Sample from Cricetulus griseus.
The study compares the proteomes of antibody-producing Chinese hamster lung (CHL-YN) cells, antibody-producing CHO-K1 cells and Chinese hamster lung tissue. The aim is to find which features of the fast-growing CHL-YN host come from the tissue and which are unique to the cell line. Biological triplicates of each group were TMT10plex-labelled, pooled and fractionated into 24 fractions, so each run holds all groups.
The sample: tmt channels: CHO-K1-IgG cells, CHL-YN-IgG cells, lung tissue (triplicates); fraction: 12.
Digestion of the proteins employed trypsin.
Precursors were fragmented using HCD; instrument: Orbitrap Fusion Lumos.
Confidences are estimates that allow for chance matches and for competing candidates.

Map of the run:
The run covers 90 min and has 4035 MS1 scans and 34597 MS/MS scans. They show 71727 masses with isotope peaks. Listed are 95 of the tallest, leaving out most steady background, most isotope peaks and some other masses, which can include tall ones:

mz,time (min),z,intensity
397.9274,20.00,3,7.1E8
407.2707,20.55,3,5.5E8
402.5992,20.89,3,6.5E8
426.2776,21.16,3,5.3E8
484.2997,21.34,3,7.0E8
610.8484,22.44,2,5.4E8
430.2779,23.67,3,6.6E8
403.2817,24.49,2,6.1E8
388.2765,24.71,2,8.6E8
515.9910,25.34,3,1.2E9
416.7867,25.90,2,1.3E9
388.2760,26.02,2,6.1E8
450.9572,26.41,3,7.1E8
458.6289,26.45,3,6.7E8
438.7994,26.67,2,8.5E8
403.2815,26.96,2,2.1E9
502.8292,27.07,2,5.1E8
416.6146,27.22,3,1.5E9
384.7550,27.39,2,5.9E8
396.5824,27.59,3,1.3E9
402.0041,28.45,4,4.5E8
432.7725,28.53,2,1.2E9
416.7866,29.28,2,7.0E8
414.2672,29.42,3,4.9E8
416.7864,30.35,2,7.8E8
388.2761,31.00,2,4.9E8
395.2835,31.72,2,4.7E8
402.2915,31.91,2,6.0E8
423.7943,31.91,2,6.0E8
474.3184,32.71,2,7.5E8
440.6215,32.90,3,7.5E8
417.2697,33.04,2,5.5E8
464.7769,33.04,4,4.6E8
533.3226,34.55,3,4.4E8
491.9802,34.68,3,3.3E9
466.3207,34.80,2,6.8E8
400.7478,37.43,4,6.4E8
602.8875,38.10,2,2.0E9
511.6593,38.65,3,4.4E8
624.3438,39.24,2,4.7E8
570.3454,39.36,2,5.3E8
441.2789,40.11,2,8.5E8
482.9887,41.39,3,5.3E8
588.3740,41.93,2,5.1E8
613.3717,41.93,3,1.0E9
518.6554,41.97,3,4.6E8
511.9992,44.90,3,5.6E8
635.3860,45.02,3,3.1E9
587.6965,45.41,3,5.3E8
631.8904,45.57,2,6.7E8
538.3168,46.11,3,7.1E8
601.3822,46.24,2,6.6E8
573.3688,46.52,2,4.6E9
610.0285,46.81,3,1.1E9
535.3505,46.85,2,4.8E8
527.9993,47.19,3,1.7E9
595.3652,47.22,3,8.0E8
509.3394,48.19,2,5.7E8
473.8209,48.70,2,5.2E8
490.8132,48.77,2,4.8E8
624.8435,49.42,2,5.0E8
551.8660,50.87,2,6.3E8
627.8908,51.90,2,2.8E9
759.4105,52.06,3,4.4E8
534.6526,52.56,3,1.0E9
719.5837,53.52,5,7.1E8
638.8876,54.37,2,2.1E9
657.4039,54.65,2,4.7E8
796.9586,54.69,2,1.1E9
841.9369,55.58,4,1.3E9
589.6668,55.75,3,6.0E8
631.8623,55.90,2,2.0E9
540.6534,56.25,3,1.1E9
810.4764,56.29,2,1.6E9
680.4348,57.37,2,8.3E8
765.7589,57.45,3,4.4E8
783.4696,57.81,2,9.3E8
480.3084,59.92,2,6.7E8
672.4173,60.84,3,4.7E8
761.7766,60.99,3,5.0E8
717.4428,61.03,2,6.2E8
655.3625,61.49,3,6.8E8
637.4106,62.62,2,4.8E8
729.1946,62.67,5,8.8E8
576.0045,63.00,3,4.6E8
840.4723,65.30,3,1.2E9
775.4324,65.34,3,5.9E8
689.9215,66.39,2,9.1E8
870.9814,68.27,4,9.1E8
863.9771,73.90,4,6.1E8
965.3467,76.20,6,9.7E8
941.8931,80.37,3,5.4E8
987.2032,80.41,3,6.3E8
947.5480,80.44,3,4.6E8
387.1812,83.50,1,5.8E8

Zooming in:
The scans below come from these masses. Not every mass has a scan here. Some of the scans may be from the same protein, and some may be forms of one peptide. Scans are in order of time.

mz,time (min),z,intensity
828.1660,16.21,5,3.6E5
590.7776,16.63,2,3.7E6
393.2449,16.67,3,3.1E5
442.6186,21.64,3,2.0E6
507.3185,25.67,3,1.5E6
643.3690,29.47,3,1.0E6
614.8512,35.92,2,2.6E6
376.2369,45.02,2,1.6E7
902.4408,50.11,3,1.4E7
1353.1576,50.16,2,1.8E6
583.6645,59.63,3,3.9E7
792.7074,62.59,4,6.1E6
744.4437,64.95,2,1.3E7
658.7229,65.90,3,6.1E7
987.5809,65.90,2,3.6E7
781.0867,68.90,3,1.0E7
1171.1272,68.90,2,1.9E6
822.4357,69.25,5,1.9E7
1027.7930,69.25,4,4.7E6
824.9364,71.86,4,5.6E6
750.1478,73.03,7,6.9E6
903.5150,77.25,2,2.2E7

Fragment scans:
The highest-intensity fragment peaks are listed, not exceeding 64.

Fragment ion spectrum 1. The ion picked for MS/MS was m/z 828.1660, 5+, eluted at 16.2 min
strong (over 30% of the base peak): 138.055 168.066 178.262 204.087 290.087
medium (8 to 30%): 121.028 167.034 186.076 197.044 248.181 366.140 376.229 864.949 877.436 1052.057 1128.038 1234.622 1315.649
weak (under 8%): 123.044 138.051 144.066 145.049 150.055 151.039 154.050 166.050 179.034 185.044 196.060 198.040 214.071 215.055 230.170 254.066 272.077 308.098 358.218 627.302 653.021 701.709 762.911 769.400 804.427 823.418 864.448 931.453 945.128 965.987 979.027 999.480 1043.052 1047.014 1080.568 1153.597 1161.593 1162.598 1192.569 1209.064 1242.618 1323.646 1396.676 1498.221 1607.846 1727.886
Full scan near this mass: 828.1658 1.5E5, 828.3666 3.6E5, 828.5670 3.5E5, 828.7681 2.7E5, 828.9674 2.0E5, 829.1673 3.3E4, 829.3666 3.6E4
Assignment: no reliable match

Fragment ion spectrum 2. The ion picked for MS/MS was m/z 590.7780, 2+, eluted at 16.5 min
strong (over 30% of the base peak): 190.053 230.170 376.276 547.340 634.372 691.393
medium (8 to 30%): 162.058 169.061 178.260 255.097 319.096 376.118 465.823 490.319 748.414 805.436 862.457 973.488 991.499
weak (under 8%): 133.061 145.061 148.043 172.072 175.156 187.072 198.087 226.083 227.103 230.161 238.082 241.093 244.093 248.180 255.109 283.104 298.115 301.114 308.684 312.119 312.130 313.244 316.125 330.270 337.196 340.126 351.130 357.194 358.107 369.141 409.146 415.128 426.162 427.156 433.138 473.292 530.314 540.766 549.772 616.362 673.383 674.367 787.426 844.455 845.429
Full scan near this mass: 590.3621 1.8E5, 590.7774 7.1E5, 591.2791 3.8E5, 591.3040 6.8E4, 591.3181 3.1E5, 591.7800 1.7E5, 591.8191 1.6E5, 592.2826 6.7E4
Assignment: [Acetyl]-M[Oxidation]EGGGGSGNK[TMT6plex]
Conf.: 99%
Source protein: Mitochondrial import inner membrane translocase subunit TIM23 (LOC100768872, A0A8C2QNX5)
What each peak is:
y1 376.276
y2 490.319
y3 547.340
y4 634.372
y5 691.393
y6 748.414
y7 805.436
y8 862.457
y9 991.499
b1 190.053
b2 319.096
b3 376.118
b4 433.138
y2-NH3 473.292
y3-NH3 530.314
y4-H2O 616.362
y5-H2O 673.383
y5-NH3 674.367
y5-H2O++ 337.196
y7-H2O 787.426
y8-H2O 844.455
y8-NH3 845.429
y9-H2O 973.488
b2-CH4SO 255.097
b3-CH4SO 312.119
b3-H2O 358.107
b4-CH4SO 369.141
b4-H2O 415.128
b5-CH4SO 426.162
a1 162.058
int GS 145.061
int EG-H2O 169.061
int GN 172.072
int EG 187.072
int EGG-H2O 226.083
int EGG 244.093
int EGGG 301.114
int GSGN 316.125
tag ion 230.170

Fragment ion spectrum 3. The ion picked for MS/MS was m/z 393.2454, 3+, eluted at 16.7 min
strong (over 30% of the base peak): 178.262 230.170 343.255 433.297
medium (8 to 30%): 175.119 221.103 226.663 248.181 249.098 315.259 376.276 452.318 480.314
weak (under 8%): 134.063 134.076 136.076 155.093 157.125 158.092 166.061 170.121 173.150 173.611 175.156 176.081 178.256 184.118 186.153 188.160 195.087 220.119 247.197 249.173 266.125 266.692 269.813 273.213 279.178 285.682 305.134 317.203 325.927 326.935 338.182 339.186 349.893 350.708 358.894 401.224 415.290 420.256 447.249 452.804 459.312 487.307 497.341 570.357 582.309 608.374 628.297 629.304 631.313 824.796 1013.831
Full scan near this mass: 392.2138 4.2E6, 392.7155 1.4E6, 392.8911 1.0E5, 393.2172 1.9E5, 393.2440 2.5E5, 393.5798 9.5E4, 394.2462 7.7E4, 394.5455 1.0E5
Assignment: unknown

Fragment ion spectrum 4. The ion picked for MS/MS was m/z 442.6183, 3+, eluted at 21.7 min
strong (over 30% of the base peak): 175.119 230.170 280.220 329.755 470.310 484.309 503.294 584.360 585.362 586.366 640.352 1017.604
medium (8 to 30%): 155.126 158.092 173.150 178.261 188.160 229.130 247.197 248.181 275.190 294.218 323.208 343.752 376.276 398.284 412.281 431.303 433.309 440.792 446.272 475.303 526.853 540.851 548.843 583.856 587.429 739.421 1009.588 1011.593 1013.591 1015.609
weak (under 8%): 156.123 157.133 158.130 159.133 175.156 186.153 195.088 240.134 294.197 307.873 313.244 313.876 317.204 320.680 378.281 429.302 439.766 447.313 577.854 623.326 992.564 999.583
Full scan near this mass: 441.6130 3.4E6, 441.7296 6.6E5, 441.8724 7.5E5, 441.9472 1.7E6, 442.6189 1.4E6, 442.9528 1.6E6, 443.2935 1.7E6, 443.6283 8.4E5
Assignment: [TMT6plex]-K[TMT6plex]VHGSLAR
Conf.: 99%
Source protein: Small ribosomal subunit protein eS30 (FAU, P62860)
What each peak is:
y1 175.119
y4 446.272
y5 503.294
y6 640.352
y6++ 320.680
y7 739.421
b1 587.429
b1++ 294.218
b2++ 343.752
b3++ 412.281
b4++ 440.792
b5++ 484.309
b6++ 540.851
y1-NH3 158.092
y2-NH3 229.130
y6-NH3 623.326
b5-H2O++ 475.303
tag ion 230.170

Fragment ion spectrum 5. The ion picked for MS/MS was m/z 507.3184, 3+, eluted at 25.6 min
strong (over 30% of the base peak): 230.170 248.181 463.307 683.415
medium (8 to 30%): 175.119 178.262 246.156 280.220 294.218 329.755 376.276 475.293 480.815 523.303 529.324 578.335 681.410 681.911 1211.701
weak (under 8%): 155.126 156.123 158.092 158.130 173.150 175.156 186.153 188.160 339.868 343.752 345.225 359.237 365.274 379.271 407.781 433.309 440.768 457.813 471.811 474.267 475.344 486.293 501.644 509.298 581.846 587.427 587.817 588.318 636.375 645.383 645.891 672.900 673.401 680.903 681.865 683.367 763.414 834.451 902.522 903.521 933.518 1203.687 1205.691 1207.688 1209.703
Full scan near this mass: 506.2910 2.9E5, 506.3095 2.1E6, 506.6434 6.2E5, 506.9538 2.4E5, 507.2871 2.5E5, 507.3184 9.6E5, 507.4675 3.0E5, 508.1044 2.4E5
Assignment: [TMT6plex]-K[TMT6plex]VAGQN[Deamidated]SK[TMT6plex]
Conf.: 99%
Source protein: Probable ATP-dependent RNA helicase DDX52 (Ddx52, A0A8C2QLX9)
What each peak is:
y1 376.276
y2 463.307
y3 578.335
y5 763.414
y6 834.451
y7 933.518
b1 587.427
b1++ 294.218
b2++ 343.752
b3++ 379.271
b4++ 407.781
b5++ 471.811
b6++ 529.324
precursor-NH3+++ 501.644
tag ion 230.170

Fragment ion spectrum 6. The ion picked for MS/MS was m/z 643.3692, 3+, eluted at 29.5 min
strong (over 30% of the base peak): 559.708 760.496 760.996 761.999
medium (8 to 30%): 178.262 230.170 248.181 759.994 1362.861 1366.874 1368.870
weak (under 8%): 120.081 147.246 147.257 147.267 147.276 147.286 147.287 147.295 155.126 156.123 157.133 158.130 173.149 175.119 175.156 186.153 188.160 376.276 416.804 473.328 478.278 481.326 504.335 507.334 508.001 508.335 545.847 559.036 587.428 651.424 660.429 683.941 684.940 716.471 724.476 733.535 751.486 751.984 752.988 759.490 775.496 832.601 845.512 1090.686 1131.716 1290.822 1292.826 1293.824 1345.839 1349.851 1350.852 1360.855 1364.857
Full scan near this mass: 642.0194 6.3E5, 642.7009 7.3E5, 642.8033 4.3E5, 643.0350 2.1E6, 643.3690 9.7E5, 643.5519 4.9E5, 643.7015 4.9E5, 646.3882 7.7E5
Assignment: no peptide assigned

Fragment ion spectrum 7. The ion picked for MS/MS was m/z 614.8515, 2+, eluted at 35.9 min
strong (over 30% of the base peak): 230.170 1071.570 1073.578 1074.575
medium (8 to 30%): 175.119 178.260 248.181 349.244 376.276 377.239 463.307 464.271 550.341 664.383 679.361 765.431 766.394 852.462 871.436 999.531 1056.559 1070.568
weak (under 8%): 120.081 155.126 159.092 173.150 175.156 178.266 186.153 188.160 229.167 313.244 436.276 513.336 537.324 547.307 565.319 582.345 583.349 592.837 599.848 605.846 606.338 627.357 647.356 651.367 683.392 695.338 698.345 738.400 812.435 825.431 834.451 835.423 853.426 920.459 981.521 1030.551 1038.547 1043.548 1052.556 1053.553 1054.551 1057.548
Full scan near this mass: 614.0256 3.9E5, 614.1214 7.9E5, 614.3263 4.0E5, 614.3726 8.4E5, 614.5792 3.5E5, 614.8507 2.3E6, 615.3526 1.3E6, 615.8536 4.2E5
Assignment: [TMT6plex]-FSTNSSK[TMT6plex]
Conf.: 99%
Source protein: 5'-nucleotidase domain-containing protein 1 (Nt5dc1, A0A8C2MJB2)
What each peak is:
y1 376.276
y2 463.307
y3 550.341
y4 664.383
y5 765.431
y6 852.462
b1 377.239
b2 464.271
b3 565.319
b4 679.361
b5 766.394
b6 853.426
y4-NH3 647.356
y6-H2O 834.451
b3-H2O 547.307
b6-H2O 835.423
a1 349.244
a2 436.276
a3 537.324
a4 651.367
a5 738.400
a6 825.431
precursor-H2O++ 605.846
precursor-NH3++ 606.338
F immonium 120.081
tag ion 230.170

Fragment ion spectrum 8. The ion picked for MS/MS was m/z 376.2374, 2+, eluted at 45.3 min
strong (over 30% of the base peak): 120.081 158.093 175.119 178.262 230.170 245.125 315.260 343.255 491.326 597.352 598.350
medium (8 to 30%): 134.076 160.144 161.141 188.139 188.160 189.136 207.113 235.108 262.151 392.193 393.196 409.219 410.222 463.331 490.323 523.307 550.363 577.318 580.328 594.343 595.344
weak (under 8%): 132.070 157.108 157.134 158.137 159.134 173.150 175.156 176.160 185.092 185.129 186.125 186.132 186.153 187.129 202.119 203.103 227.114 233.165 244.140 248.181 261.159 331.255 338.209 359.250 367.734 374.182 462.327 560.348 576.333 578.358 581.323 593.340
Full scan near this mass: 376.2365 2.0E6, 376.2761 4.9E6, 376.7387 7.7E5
Assignment: none found

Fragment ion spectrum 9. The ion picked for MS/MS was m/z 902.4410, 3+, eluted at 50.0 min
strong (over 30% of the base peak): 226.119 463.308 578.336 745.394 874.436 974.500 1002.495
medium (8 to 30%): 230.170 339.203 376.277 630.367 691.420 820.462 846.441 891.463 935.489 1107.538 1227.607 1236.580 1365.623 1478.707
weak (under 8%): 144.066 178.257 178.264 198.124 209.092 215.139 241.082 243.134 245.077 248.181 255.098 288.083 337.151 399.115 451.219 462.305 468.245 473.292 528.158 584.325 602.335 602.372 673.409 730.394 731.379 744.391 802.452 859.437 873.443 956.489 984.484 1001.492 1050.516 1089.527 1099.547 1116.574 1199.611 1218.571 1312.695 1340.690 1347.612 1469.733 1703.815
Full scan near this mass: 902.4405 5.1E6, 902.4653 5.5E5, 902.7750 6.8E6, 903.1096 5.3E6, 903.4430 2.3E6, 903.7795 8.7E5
Assignment: [Acetyl]-TEK[TMT6plex]DEQPQLEEGDDELDSK[TMT6plex]
Conf.: 99%
Source protein: Rho, GDP dissociation inhibitor beta (Arhgdib, A0A8C2LPW2)
What each peak is:
y1 376.277
y2 463.308
y3 578.336
y4 691.420
y5 820.462
y6 935.489
y6++ 468.245
y7 1050.516
y8 1107.538
y9 1236.580
y10 1365.623
y11 1478.707
y13 1703.815
b1 144.066
b3 630.367
b4 745.394
b5 874.436
b6 1002.495
b7 1099.547
b8 1227.607
b9 1340.690
b10 1469.733
y4-H2O 673.409
y5-H2O 802.452
y8-H2O 1089.527
y9-H2O 1218.571
y10-H2O 1347.612
b2-H2O 255.098
b6-H2O 984.484
a3 602.372
a5 846.441
a6 974.500
a8 1199.611
a9 1312.695
int QP-CO 198.124
int LE-CO 215.139
int QP 226.119
int LE 243.134
int DE 245.077
int GDD 288.083
int PQL 339.203
int K[TMT6plex]D 473.292
int EK[TMT6plex]D-H2O 584.325
int EK[TMT6plex]D 602.335
int K[TMT6plex]DEQ 730.394
int EK[TMT6plex]DE 731.379
tag ion 230.170

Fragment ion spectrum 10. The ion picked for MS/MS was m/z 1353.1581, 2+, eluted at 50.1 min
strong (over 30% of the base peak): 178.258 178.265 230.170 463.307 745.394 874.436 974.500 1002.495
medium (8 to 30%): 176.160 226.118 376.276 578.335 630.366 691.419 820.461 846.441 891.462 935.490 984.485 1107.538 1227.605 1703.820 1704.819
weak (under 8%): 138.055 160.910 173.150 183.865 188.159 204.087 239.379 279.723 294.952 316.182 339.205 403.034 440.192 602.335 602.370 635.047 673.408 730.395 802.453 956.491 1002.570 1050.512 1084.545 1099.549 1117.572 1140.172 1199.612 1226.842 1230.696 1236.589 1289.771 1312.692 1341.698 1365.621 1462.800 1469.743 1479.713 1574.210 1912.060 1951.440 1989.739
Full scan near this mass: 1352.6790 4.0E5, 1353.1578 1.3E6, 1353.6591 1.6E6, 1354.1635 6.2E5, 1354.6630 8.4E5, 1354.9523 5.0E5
Same neutral mass as scan 9, in a different charge state and at about the same time. Shared peaks include scan 9's y4, y5, y6, y7, y8, y9, y10 and y13.
Assignment: [Acetyl]-TEK[TMT6plex]DEQPQLEEGDDELDSK[TMT6plex]
Conf.: 99%
Source protein: Rho, GDP dissociation inhibitor beta (Arhgdib, A0A8C2LPW2)
What each peak is:
y1 376.276
y2 463.307
y3 578.335
y4 691.419
y5 820.461
y6 935.490
y7 1050.512
y8 1107.538
y9 1236.589
y10 1365.621
y13 1703.820
b3 630.366
b4 745.394
b5 874.436
b6 1002.495
b7 1099.549
b8 1227.605
b10 1469.743
y4-H2O 673.408
y5-H2O 802.453
b6-H2O 984.485
a3 602.370
a5 846.441
a6 974.500
a8 1199.612
int QP 226.118
int PQL 339.205
int EK[TMT6plex]D 602.335
int K[TMT6plex]DEQ 730.395
tag ion 230.170
y13 M+1 1704.819

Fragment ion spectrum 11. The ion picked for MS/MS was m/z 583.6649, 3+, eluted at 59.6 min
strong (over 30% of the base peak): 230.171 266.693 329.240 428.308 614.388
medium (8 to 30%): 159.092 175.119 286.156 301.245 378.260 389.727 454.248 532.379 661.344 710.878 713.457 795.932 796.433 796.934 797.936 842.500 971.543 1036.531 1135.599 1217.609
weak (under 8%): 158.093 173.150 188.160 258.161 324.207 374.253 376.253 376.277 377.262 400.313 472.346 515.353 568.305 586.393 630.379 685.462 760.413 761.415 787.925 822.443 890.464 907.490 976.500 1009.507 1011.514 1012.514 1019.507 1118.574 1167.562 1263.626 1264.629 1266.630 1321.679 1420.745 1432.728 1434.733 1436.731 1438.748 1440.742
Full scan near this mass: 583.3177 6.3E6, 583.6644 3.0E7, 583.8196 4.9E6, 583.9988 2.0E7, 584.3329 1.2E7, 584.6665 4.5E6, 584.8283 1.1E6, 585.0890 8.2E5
Assignment: [TMT6plex]-VVWVEEMDK[TMT6plex]R
Conf.: 99%
Source protein: RNA helicase (Ddx3x, G3GSH5)
What each peak is:
y1 175.119
y2 532.379
y2++ 266.693
y3++ 324.207
y4++ 389.727
y5 907.490
y5++ 454.248
y6 1036.531
y7 1135.599
y7++ 568.305
y8 1321.679
y8++ 661.344
y9 1420.745
y9++ 710.878
b1 329.240
b2 428.308
b3 614.388
b4 713.457
b5 842.500
b6 971.543
b8 1217.609
y1-NH3 158.093
y2-NH3 515.353
y3-NH3 630.379
y4-NH3 761.415
y5-NH3 890.464
y6-NH3 1019.507
y7-NH3 1118.574
a1 301.245
a2 400.313
a3 586.393
a4 685.462
int VW-CO 258.161
int VW 286.156
W immonium 159.092
tag ion 230.171

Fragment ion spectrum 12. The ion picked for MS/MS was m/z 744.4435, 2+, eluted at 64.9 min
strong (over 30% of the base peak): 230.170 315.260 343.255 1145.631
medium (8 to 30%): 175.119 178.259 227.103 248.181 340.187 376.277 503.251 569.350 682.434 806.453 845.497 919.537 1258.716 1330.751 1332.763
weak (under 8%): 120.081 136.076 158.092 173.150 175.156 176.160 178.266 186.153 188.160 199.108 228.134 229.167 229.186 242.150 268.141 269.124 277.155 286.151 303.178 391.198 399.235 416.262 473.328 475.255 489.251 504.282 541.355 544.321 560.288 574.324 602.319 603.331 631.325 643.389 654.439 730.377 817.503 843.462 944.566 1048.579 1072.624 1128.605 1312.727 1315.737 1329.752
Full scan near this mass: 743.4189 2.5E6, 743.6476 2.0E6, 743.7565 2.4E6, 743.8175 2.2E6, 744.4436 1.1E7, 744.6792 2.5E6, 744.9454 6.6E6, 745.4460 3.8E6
Assignment: [TMT6plex]-LPEIYVQLQR
Conf.: 99%
Source protein: EH domain-containing protein 4 (I79_003809, G3H0Y9)
What each peak is:
y1 175.119
y2 303.178
y3 416.262
y4 544.321
y5 643.389
y6 806.453
y7 919.537
y8 1048.579
y9 1145.631
b1 343.255
b3 569.350
b4 682.434
b5 845.497
b6 944.566
b7 1072.624
y1-NH3 158.092
y2-NH3 286.151
y3-NH3 399.235
y9-NH3 1128.605
a1 315.260
a3 541.355
a4 654.439
a5 817.503
int PE-CO 199.108
int PE 227.103
int VQ 228.134
int QL 242.150
int IY 277.155
int PEI 340.187
int YVQ 391.198
int PEIY 503.251
int IYVQ 504.282
int PEIYV 602.319
int PEIYVQ 730.377
Y immonium 136.076
tag ion 230.170

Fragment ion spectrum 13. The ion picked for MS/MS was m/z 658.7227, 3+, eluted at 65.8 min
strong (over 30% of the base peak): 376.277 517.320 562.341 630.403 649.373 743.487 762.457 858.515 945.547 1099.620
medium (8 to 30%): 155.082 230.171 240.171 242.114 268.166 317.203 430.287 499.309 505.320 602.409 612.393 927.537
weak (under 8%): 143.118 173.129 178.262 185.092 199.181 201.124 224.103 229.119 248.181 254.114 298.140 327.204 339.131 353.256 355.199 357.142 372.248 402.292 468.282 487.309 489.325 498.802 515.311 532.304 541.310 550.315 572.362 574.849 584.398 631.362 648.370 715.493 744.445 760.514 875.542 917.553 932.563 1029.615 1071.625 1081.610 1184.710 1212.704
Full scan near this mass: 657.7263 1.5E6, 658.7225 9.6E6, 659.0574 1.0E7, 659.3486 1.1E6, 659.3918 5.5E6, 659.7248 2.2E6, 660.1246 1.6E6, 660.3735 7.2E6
Assignment: [TMT6plex]-SISIIDSPGILSGEK[TMT6plex]
Conf.: 99%
Source protein: EH domain-containing protein 4 (I79_003809, G3H0Y9)
What each peak is:
y1 376.277
y2 505.320
y3 562.341
y4 649.373
y5 762.457
y6 875.542
y7 932.563
y8 1029.615
y8++ 515.311
b1 317.203
b2 430.287
b3 517.320
b4 630.403
b5 743.487
b6 858.515
b7 945.547
b9 1099.620
b10 1212.704
y2-H2O 487.309
y4-H2O 631.362
y5-H2O 744.445
y9-NH3++ 550.315
b3-H2O 499.309
b4-H2O 612.393
b7-H2O 927.537
b9-H2O 1081.610
a2 402.292
a3 489.325
a4 602.409
a5 715.493
a7 917.553
a9 1071.625
a10 1184.710
int PG 155.082
int IS-CO 173.129
int SP 185.092
int IS 201.124
int SPG-H2O 224.103
int ID 229.119
int SPG 242.114
int PGI 268.166
int SPGI 355.199
int DSPG 357.142
int PGILS 468.282
tag ion 230.171

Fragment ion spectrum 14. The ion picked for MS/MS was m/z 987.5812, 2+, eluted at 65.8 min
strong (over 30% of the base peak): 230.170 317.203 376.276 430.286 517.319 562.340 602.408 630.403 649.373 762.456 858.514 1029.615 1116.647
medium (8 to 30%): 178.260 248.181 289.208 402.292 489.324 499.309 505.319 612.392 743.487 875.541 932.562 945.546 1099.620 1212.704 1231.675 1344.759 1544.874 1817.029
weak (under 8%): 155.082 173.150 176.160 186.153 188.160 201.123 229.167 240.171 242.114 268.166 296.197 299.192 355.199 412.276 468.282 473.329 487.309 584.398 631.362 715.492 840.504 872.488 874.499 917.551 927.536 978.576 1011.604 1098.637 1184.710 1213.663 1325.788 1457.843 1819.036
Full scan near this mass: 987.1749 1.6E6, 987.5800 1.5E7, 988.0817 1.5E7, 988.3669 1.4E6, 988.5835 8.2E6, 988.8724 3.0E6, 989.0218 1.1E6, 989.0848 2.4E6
Same neutral mass as scan 13, in a different charge state and at about the same time. The peaks in common include scan 13's y1, y2, y3, y4, y5, y6, y7 and y8.
Assignment: [TMT6plex]-SISIIDSPGILSGEK[TMT6plex]
Conf.: 99%
Source protein: EH domain-containing protein 4 (I79_003809, G3H0Y9)
What each peak is:
y1 376.276
y2 505.319
y3 562.340
y4 649.373
y5 762.456
y6 875.541
y7 932.562
y8 1029.615
y9 1116.647
y10 1231.675
y11 1344.759
y12 1457.843
y13 1544.874
b1 317.203
b2 430.286
b3 517.319
b4 630.403
b5 743.487
b6 858.514
b7 945.546
b9 1099.620
b10 1212.704
b11 1325.788
y2-H2O 487.309
y4-H2O 631.362
y8-H2O 1011.604
y9-H2O 1098.637
y10-H2O 1213.663
b2-H2O 412.276
b3-H2O 499.309
b4-H2O 612.392
b6-H2O 840.504
b7-H2O 927.536
a1 289.208
a2 402.292
a3 489.324
a4 602.408
a5 715.492
a7 917.551
a10 1184.710
precursor-H2O++ 978.576
int PG 155.082
int IS 201.123
int SPG 242.114
int PGI 268.166
int SPGI 355.199
int PGILS 468.282
tag ion 230.170

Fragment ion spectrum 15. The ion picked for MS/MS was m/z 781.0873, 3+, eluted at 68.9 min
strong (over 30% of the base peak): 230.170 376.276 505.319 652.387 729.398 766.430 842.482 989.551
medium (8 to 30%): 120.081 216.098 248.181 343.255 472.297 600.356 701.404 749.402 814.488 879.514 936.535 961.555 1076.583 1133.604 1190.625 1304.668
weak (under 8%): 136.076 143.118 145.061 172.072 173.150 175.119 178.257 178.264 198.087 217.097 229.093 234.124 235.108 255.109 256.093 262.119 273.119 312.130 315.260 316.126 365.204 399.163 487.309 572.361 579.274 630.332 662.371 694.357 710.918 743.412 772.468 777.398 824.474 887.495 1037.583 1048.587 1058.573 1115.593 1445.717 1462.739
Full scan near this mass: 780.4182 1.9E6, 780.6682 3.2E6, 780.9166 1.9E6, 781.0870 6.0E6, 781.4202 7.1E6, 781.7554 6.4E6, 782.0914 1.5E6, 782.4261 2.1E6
Assignment: [TMT6plex]-LEQELFSGGNTGINFEK[TMT6plex]
Conf.: 99%
Source protein: RNA helicase (Ddx3x, G3GSH5)
What each peak is:
y1 376.276
y2 505.319
y3 652.387
y4 766.430
y5 879.514
y6 936.535
y7 1037.583
b1 343.255
b2 472.297
b3 600.356
b4 729.398
b5 842.482
b6 989.551
b7 1076.583
b8 1133.604
b9 1190.625
b10 1304.668
b12 1462.739
y2-H2O 487.309
y4-NH3 749.402
b5-H2O 824.474
b7-H2O 1058.573
b8-H2O 1115.593
b12-NH3 1445.717
a1 315.260
a3 572.361
a4 701.404
a5 814.488
a6 961.555
a7 1048.587
int SG 145.061
int GN 172.072
int NT-H2O 198.087
int NT 216.098
int FS-H2O 217.097
int GGN 229.093
int NF-CO 234.124
int FS 235.108
int GNT-H2O 255.109
int NF 262.119
int GNT 273.119
int SGGN 316.126
F immonium 120.081
tag ion 230.170

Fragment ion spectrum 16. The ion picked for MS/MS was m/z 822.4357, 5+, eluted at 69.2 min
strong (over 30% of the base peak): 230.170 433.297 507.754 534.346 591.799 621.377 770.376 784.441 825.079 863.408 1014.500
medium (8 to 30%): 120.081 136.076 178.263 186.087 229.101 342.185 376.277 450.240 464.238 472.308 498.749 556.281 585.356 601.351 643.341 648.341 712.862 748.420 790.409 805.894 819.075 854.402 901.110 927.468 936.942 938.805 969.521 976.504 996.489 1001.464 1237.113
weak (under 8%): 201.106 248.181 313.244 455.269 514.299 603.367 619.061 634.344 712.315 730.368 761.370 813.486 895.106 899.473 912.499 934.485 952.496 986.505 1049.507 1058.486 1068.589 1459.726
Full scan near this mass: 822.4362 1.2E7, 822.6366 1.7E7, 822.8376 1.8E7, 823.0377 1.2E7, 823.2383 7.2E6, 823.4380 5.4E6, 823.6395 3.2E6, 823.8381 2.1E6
Assignment: [TMT6plex]-FHEFHSPALEDADFENK[TMT6plex]PMILLVGQYSTGK[TMT6plex]
Conf.: 99%
Source protein: EH domain-containing protein 4 (I79_003809, G3H0Y9)
What each peak is:
y1 376.277
y2 433.297
y3 534.346
y4 621.377
y5 784.441
y6 912.499
y7 969.521
y8 1068.589
b2 514.299
b3 643.341
b4 790.409
b5 927.468
b5++ 464.238
b6 1014.500
b6++ 507.754
b7++ 556.281
b8++ 591.799
b9++ 648.341
b10++ 712.862
b11++ 770.376
b12++ 805.894
b13++ 863.408
b14++ 936.942
b15++ 1001.464
b16++ 1058.486
b17++ 1237.113
b17+++ 825.079
b19+++ 901.110
b20+++ 938.805
b21+++ 976.504
y4-H2O 603.367
y7-NH3 952.496
b6-H2O 996.489
b6-H2O++ 498.749
b11-H2O++ 761.370
b13-H2O++ 854.402
a5 899.473
a6 986.505
int GQ 186.087
int PM-CO 201.106
int PM 229.101
int PMI 342.185
int PMIL 455.269
int NK[TMT6plex] 472.308
int ENK[TMT6plex] 601.351
int FENK[TMT6plex] 748.420
F immonium 120.081
Y immonium 136.076
tag ion 230.170

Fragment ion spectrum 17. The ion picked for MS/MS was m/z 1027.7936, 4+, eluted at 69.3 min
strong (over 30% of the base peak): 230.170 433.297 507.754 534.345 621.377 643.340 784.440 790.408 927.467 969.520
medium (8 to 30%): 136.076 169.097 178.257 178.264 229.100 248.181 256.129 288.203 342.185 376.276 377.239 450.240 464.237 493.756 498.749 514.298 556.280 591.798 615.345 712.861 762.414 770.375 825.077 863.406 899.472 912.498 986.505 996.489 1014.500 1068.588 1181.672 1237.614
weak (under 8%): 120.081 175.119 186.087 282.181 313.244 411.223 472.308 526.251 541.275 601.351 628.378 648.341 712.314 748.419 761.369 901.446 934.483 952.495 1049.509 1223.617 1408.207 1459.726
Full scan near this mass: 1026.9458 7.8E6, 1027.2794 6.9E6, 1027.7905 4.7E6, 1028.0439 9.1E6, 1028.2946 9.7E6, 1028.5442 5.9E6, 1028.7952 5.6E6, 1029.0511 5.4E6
The same neutral mass as scan 16, in a different charge state and at about the same time. Shared peaks include scan 16's y1, y2, y3, y4, y5, y6, y7 and y8.
Assignment: [TMT6plex]-FHEFHSPALEDADFENK[TMT6plex]PMILLVGQYSTGK[TMT6plex]
Conf.: 99%
Source protein: EH domain-containing protein 4 (I79_003809, G3H0Y9)
What each peak is:
y1 376.276
y2 433.297
y3 534.345
y4 621.377
y5 784.440
y6 912.498
y7 969.520
y8 1068.588
y9 1181.672
b1 377.239
b2 514.298
b3 643.340
b4 790.408
b5 927.467
b5++ 464.237
b6 1014.500
b6++ 507.754
b7++ 556.280
b8++ 591.798
b9++ 648.341
b10++ 712.861
b11++ 770.375
b13++ 863.406
b17+++ 825.077
y7-NH3 952.495
b6-H2O 996.489
b6-H2O++ 498.749
b11-H2O++ 761.369
a3 615.345
a4 762.414
a5 899.472
a6 986.505
int PA 169.097
int GQ 186.087
int PM 229.100
int SPA 256.129
int PAL 282.181
int PMI 342.185
int PALE 411.223
int NK[TMT6plex] 472.308
int PALED 526.251
int ENK[TMT6plex] 601.351
int FENK[TMT6plex] 748.419
F immonium 120.081
Y immonium 136.076
tag ion 230.170

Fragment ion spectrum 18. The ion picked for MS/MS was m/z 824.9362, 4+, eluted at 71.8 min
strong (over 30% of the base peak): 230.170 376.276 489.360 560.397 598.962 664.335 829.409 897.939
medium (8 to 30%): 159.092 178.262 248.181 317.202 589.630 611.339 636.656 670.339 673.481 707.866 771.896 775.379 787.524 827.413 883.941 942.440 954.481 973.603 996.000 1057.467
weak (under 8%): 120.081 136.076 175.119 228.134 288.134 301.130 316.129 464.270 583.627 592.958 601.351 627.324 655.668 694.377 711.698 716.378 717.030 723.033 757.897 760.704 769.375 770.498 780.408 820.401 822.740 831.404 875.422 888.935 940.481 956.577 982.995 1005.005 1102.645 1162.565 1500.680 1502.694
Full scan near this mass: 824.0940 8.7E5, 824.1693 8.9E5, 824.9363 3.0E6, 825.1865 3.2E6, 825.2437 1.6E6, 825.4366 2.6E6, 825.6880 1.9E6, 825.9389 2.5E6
Assignment: [TMT6plex]-SFFTDDDK[TMT6plex]QDHLTWEWNLAIK[TMT6plex]
Conf.: 99%
Source protein: Rho, GDP dissociation inhibitor beta (Arhgdib, A0A8C2LPW2)
What each peak is:
y1 376.276
y2 489.360
y3 560.397
y4 673.481
y5 787.524
y6 973.603
y7 1102.645
b1 317.202
b2 464.270
b3 611.339
b5 827.413
b6 942.440
b7 1057.467
b8++ 707.866
b9++ 771.896
b10++ 829.409
b11++ 897.939
b11+++ 598.962
b12++ 954.481
b12+++ 636.656
b13++ 1005.005
b13+++ 670.339
b15++ 1162.565
b15+++ 775.379
b17+++ 875.422
y5-NH3 770.498
y6-NH3 956.577
b4-H2O 694.377
b10-H2O++ 820.401
b11-H2O++ 888.935
b13-H2O++ 996.000
int NL 228.134
int TW 288.134
int WN 301.130
int WE 316.129
int DK[TMT6plex]Q 601.351
int DDK[TMT6plex]Q 716.378
F immonium 120.081
W immonium 159.092
tag ion 230.170

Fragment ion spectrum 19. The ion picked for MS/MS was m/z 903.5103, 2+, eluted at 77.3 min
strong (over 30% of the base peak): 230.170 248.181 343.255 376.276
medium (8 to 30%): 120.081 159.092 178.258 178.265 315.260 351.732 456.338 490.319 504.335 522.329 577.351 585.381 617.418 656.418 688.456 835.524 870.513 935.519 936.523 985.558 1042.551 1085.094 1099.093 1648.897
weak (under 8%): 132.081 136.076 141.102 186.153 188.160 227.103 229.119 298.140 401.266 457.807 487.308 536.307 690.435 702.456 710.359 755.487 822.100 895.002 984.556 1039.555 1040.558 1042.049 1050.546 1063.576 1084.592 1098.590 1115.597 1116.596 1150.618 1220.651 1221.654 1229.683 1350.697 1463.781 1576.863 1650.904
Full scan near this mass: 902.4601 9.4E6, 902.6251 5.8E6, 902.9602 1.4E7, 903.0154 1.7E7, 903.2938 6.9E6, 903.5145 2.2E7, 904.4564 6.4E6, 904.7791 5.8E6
Assignment: [TMT6plex]-LIEAVDNMLSNK[TMT6plex] via the M+1 peak
Conf.: 85%
Source protein: EH domain-containing protein 4 (I79_003809, G3H0Y9)
What each peak is:
y1 376.276
y2 490.319
y3 577.351
y4 690.435
y6 935.519
y7 1050.546
y9 1220.651
b1 343.255
b2 456.338
b3 585.381
b4 656.418
b5 755.487
b6 870.513
b7 984.556
b8 1115.597
a1 315.260
tag ion 230.170
y6 M+1 936.523
b7 M+1 985.558
b8 M+1 1116.596
y9 M+1 1221.654

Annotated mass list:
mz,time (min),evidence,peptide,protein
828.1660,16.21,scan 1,unknown,-
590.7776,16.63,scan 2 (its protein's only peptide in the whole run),[Acetyl]-M[Oxidation]EGGGGSGNK[TMT6plex],Mitochondrial import inner membrane translocase subunit TIM23 (A0A8C2QNX5) (rests on one peptide)
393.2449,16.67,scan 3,unknown,-
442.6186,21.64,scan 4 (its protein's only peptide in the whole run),[TMT6plex]-K[TMT6plex]VHGSLAR,FAU (rests on one peptide)
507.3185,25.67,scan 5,[TMT6plex]-K[TMT6plex]VAGQN[Deamidated]SK[TMT6plex],Ddx52
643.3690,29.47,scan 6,unknown,-
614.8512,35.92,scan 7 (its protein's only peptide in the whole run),[TMT6plex]-FSTNSSK[TMT6plex],Nt5dc1 (rests on one peptide)
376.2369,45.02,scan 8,unknown,-
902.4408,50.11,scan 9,[Acetyl]-TEK[TMT6plex]DEQPQLEEGDDELDSK[TMT6plex],Arhgdib
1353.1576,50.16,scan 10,[Acetyl]-TEK[TMT6plex]DEQPQLEEGDDELDSK[TMT6plex],Arhgdib
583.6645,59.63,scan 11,[TMT6plex]-VVWVEEMDK[TMT6plex]R,Ddx3x
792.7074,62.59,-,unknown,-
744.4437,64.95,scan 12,[TMT6plex]-LPEIYVQLQR,EH domain-containing protein 4 (G3H0Y9)
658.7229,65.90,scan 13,[TMT6plex]-SISIIDSPGILSGEK[TMT6plex],EH domain-containing protein 4 (G3H0Y9)
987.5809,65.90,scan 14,[TMT6plex]-SISIIDSPGILSGEK[TMT6plex],EH domain-containing protein 4 (G3H0Y9)
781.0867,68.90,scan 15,[TMT6plex]-LEQELFSGGNTGINFEK[TMT6plex],Ddx3x
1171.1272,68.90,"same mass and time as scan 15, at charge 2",[TMT6plex]-LEQELFSGGNTGINFEK[TMT6plex],Ddx3x
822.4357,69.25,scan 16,[TMT6plex]-FHEFHSPALEDADFENK[TMT6plex]PMILLVGQYSTGK[TMT6plex],EH domain-containing protein 4 (G3H0Y9)
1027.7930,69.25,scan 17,[TMT6plex]-FHEFHSPALEDADFENK[TMT6plex]PMILLVGQYSTGK[TMT6plex],EH domain-containing protein 4 (G3H0Y9)
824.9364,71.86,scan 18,[TMT6plex]-SFFTDDDK[TMT6plex]QDHLTWEWNLAIK[TMT6plex],Arhgdib
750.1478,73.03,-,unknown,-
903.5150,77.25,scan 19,[TMT6plex]-LIEAVDNMLSNK[TMT6plex] via the M+1 peak,EH domain-containing protein 4 (G3H0Y9)

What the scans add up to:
- Scans 9, 10 and 18: 2 peptides of Rho, GDP dissociation inhibitor beta (Arhgdib, A0A8C2LPW2). These scans cover residues 2-20 and 175-195 of its 200 residues.
- Scans 11 and 15: 2 peptides of RNA helicase (Ddx3x, G3GSH5). These scans cover residues 146-162 and 419-428 of its 662 residues.
- Scans 12, 13, 14, 16, 17 and 19: 4 peptides of EH domain-containing protein 4 (I79_003809, G3H0Y9). These scans cover residues 132-161, 238-252, 425-434 and 468-479 of its 628 residues.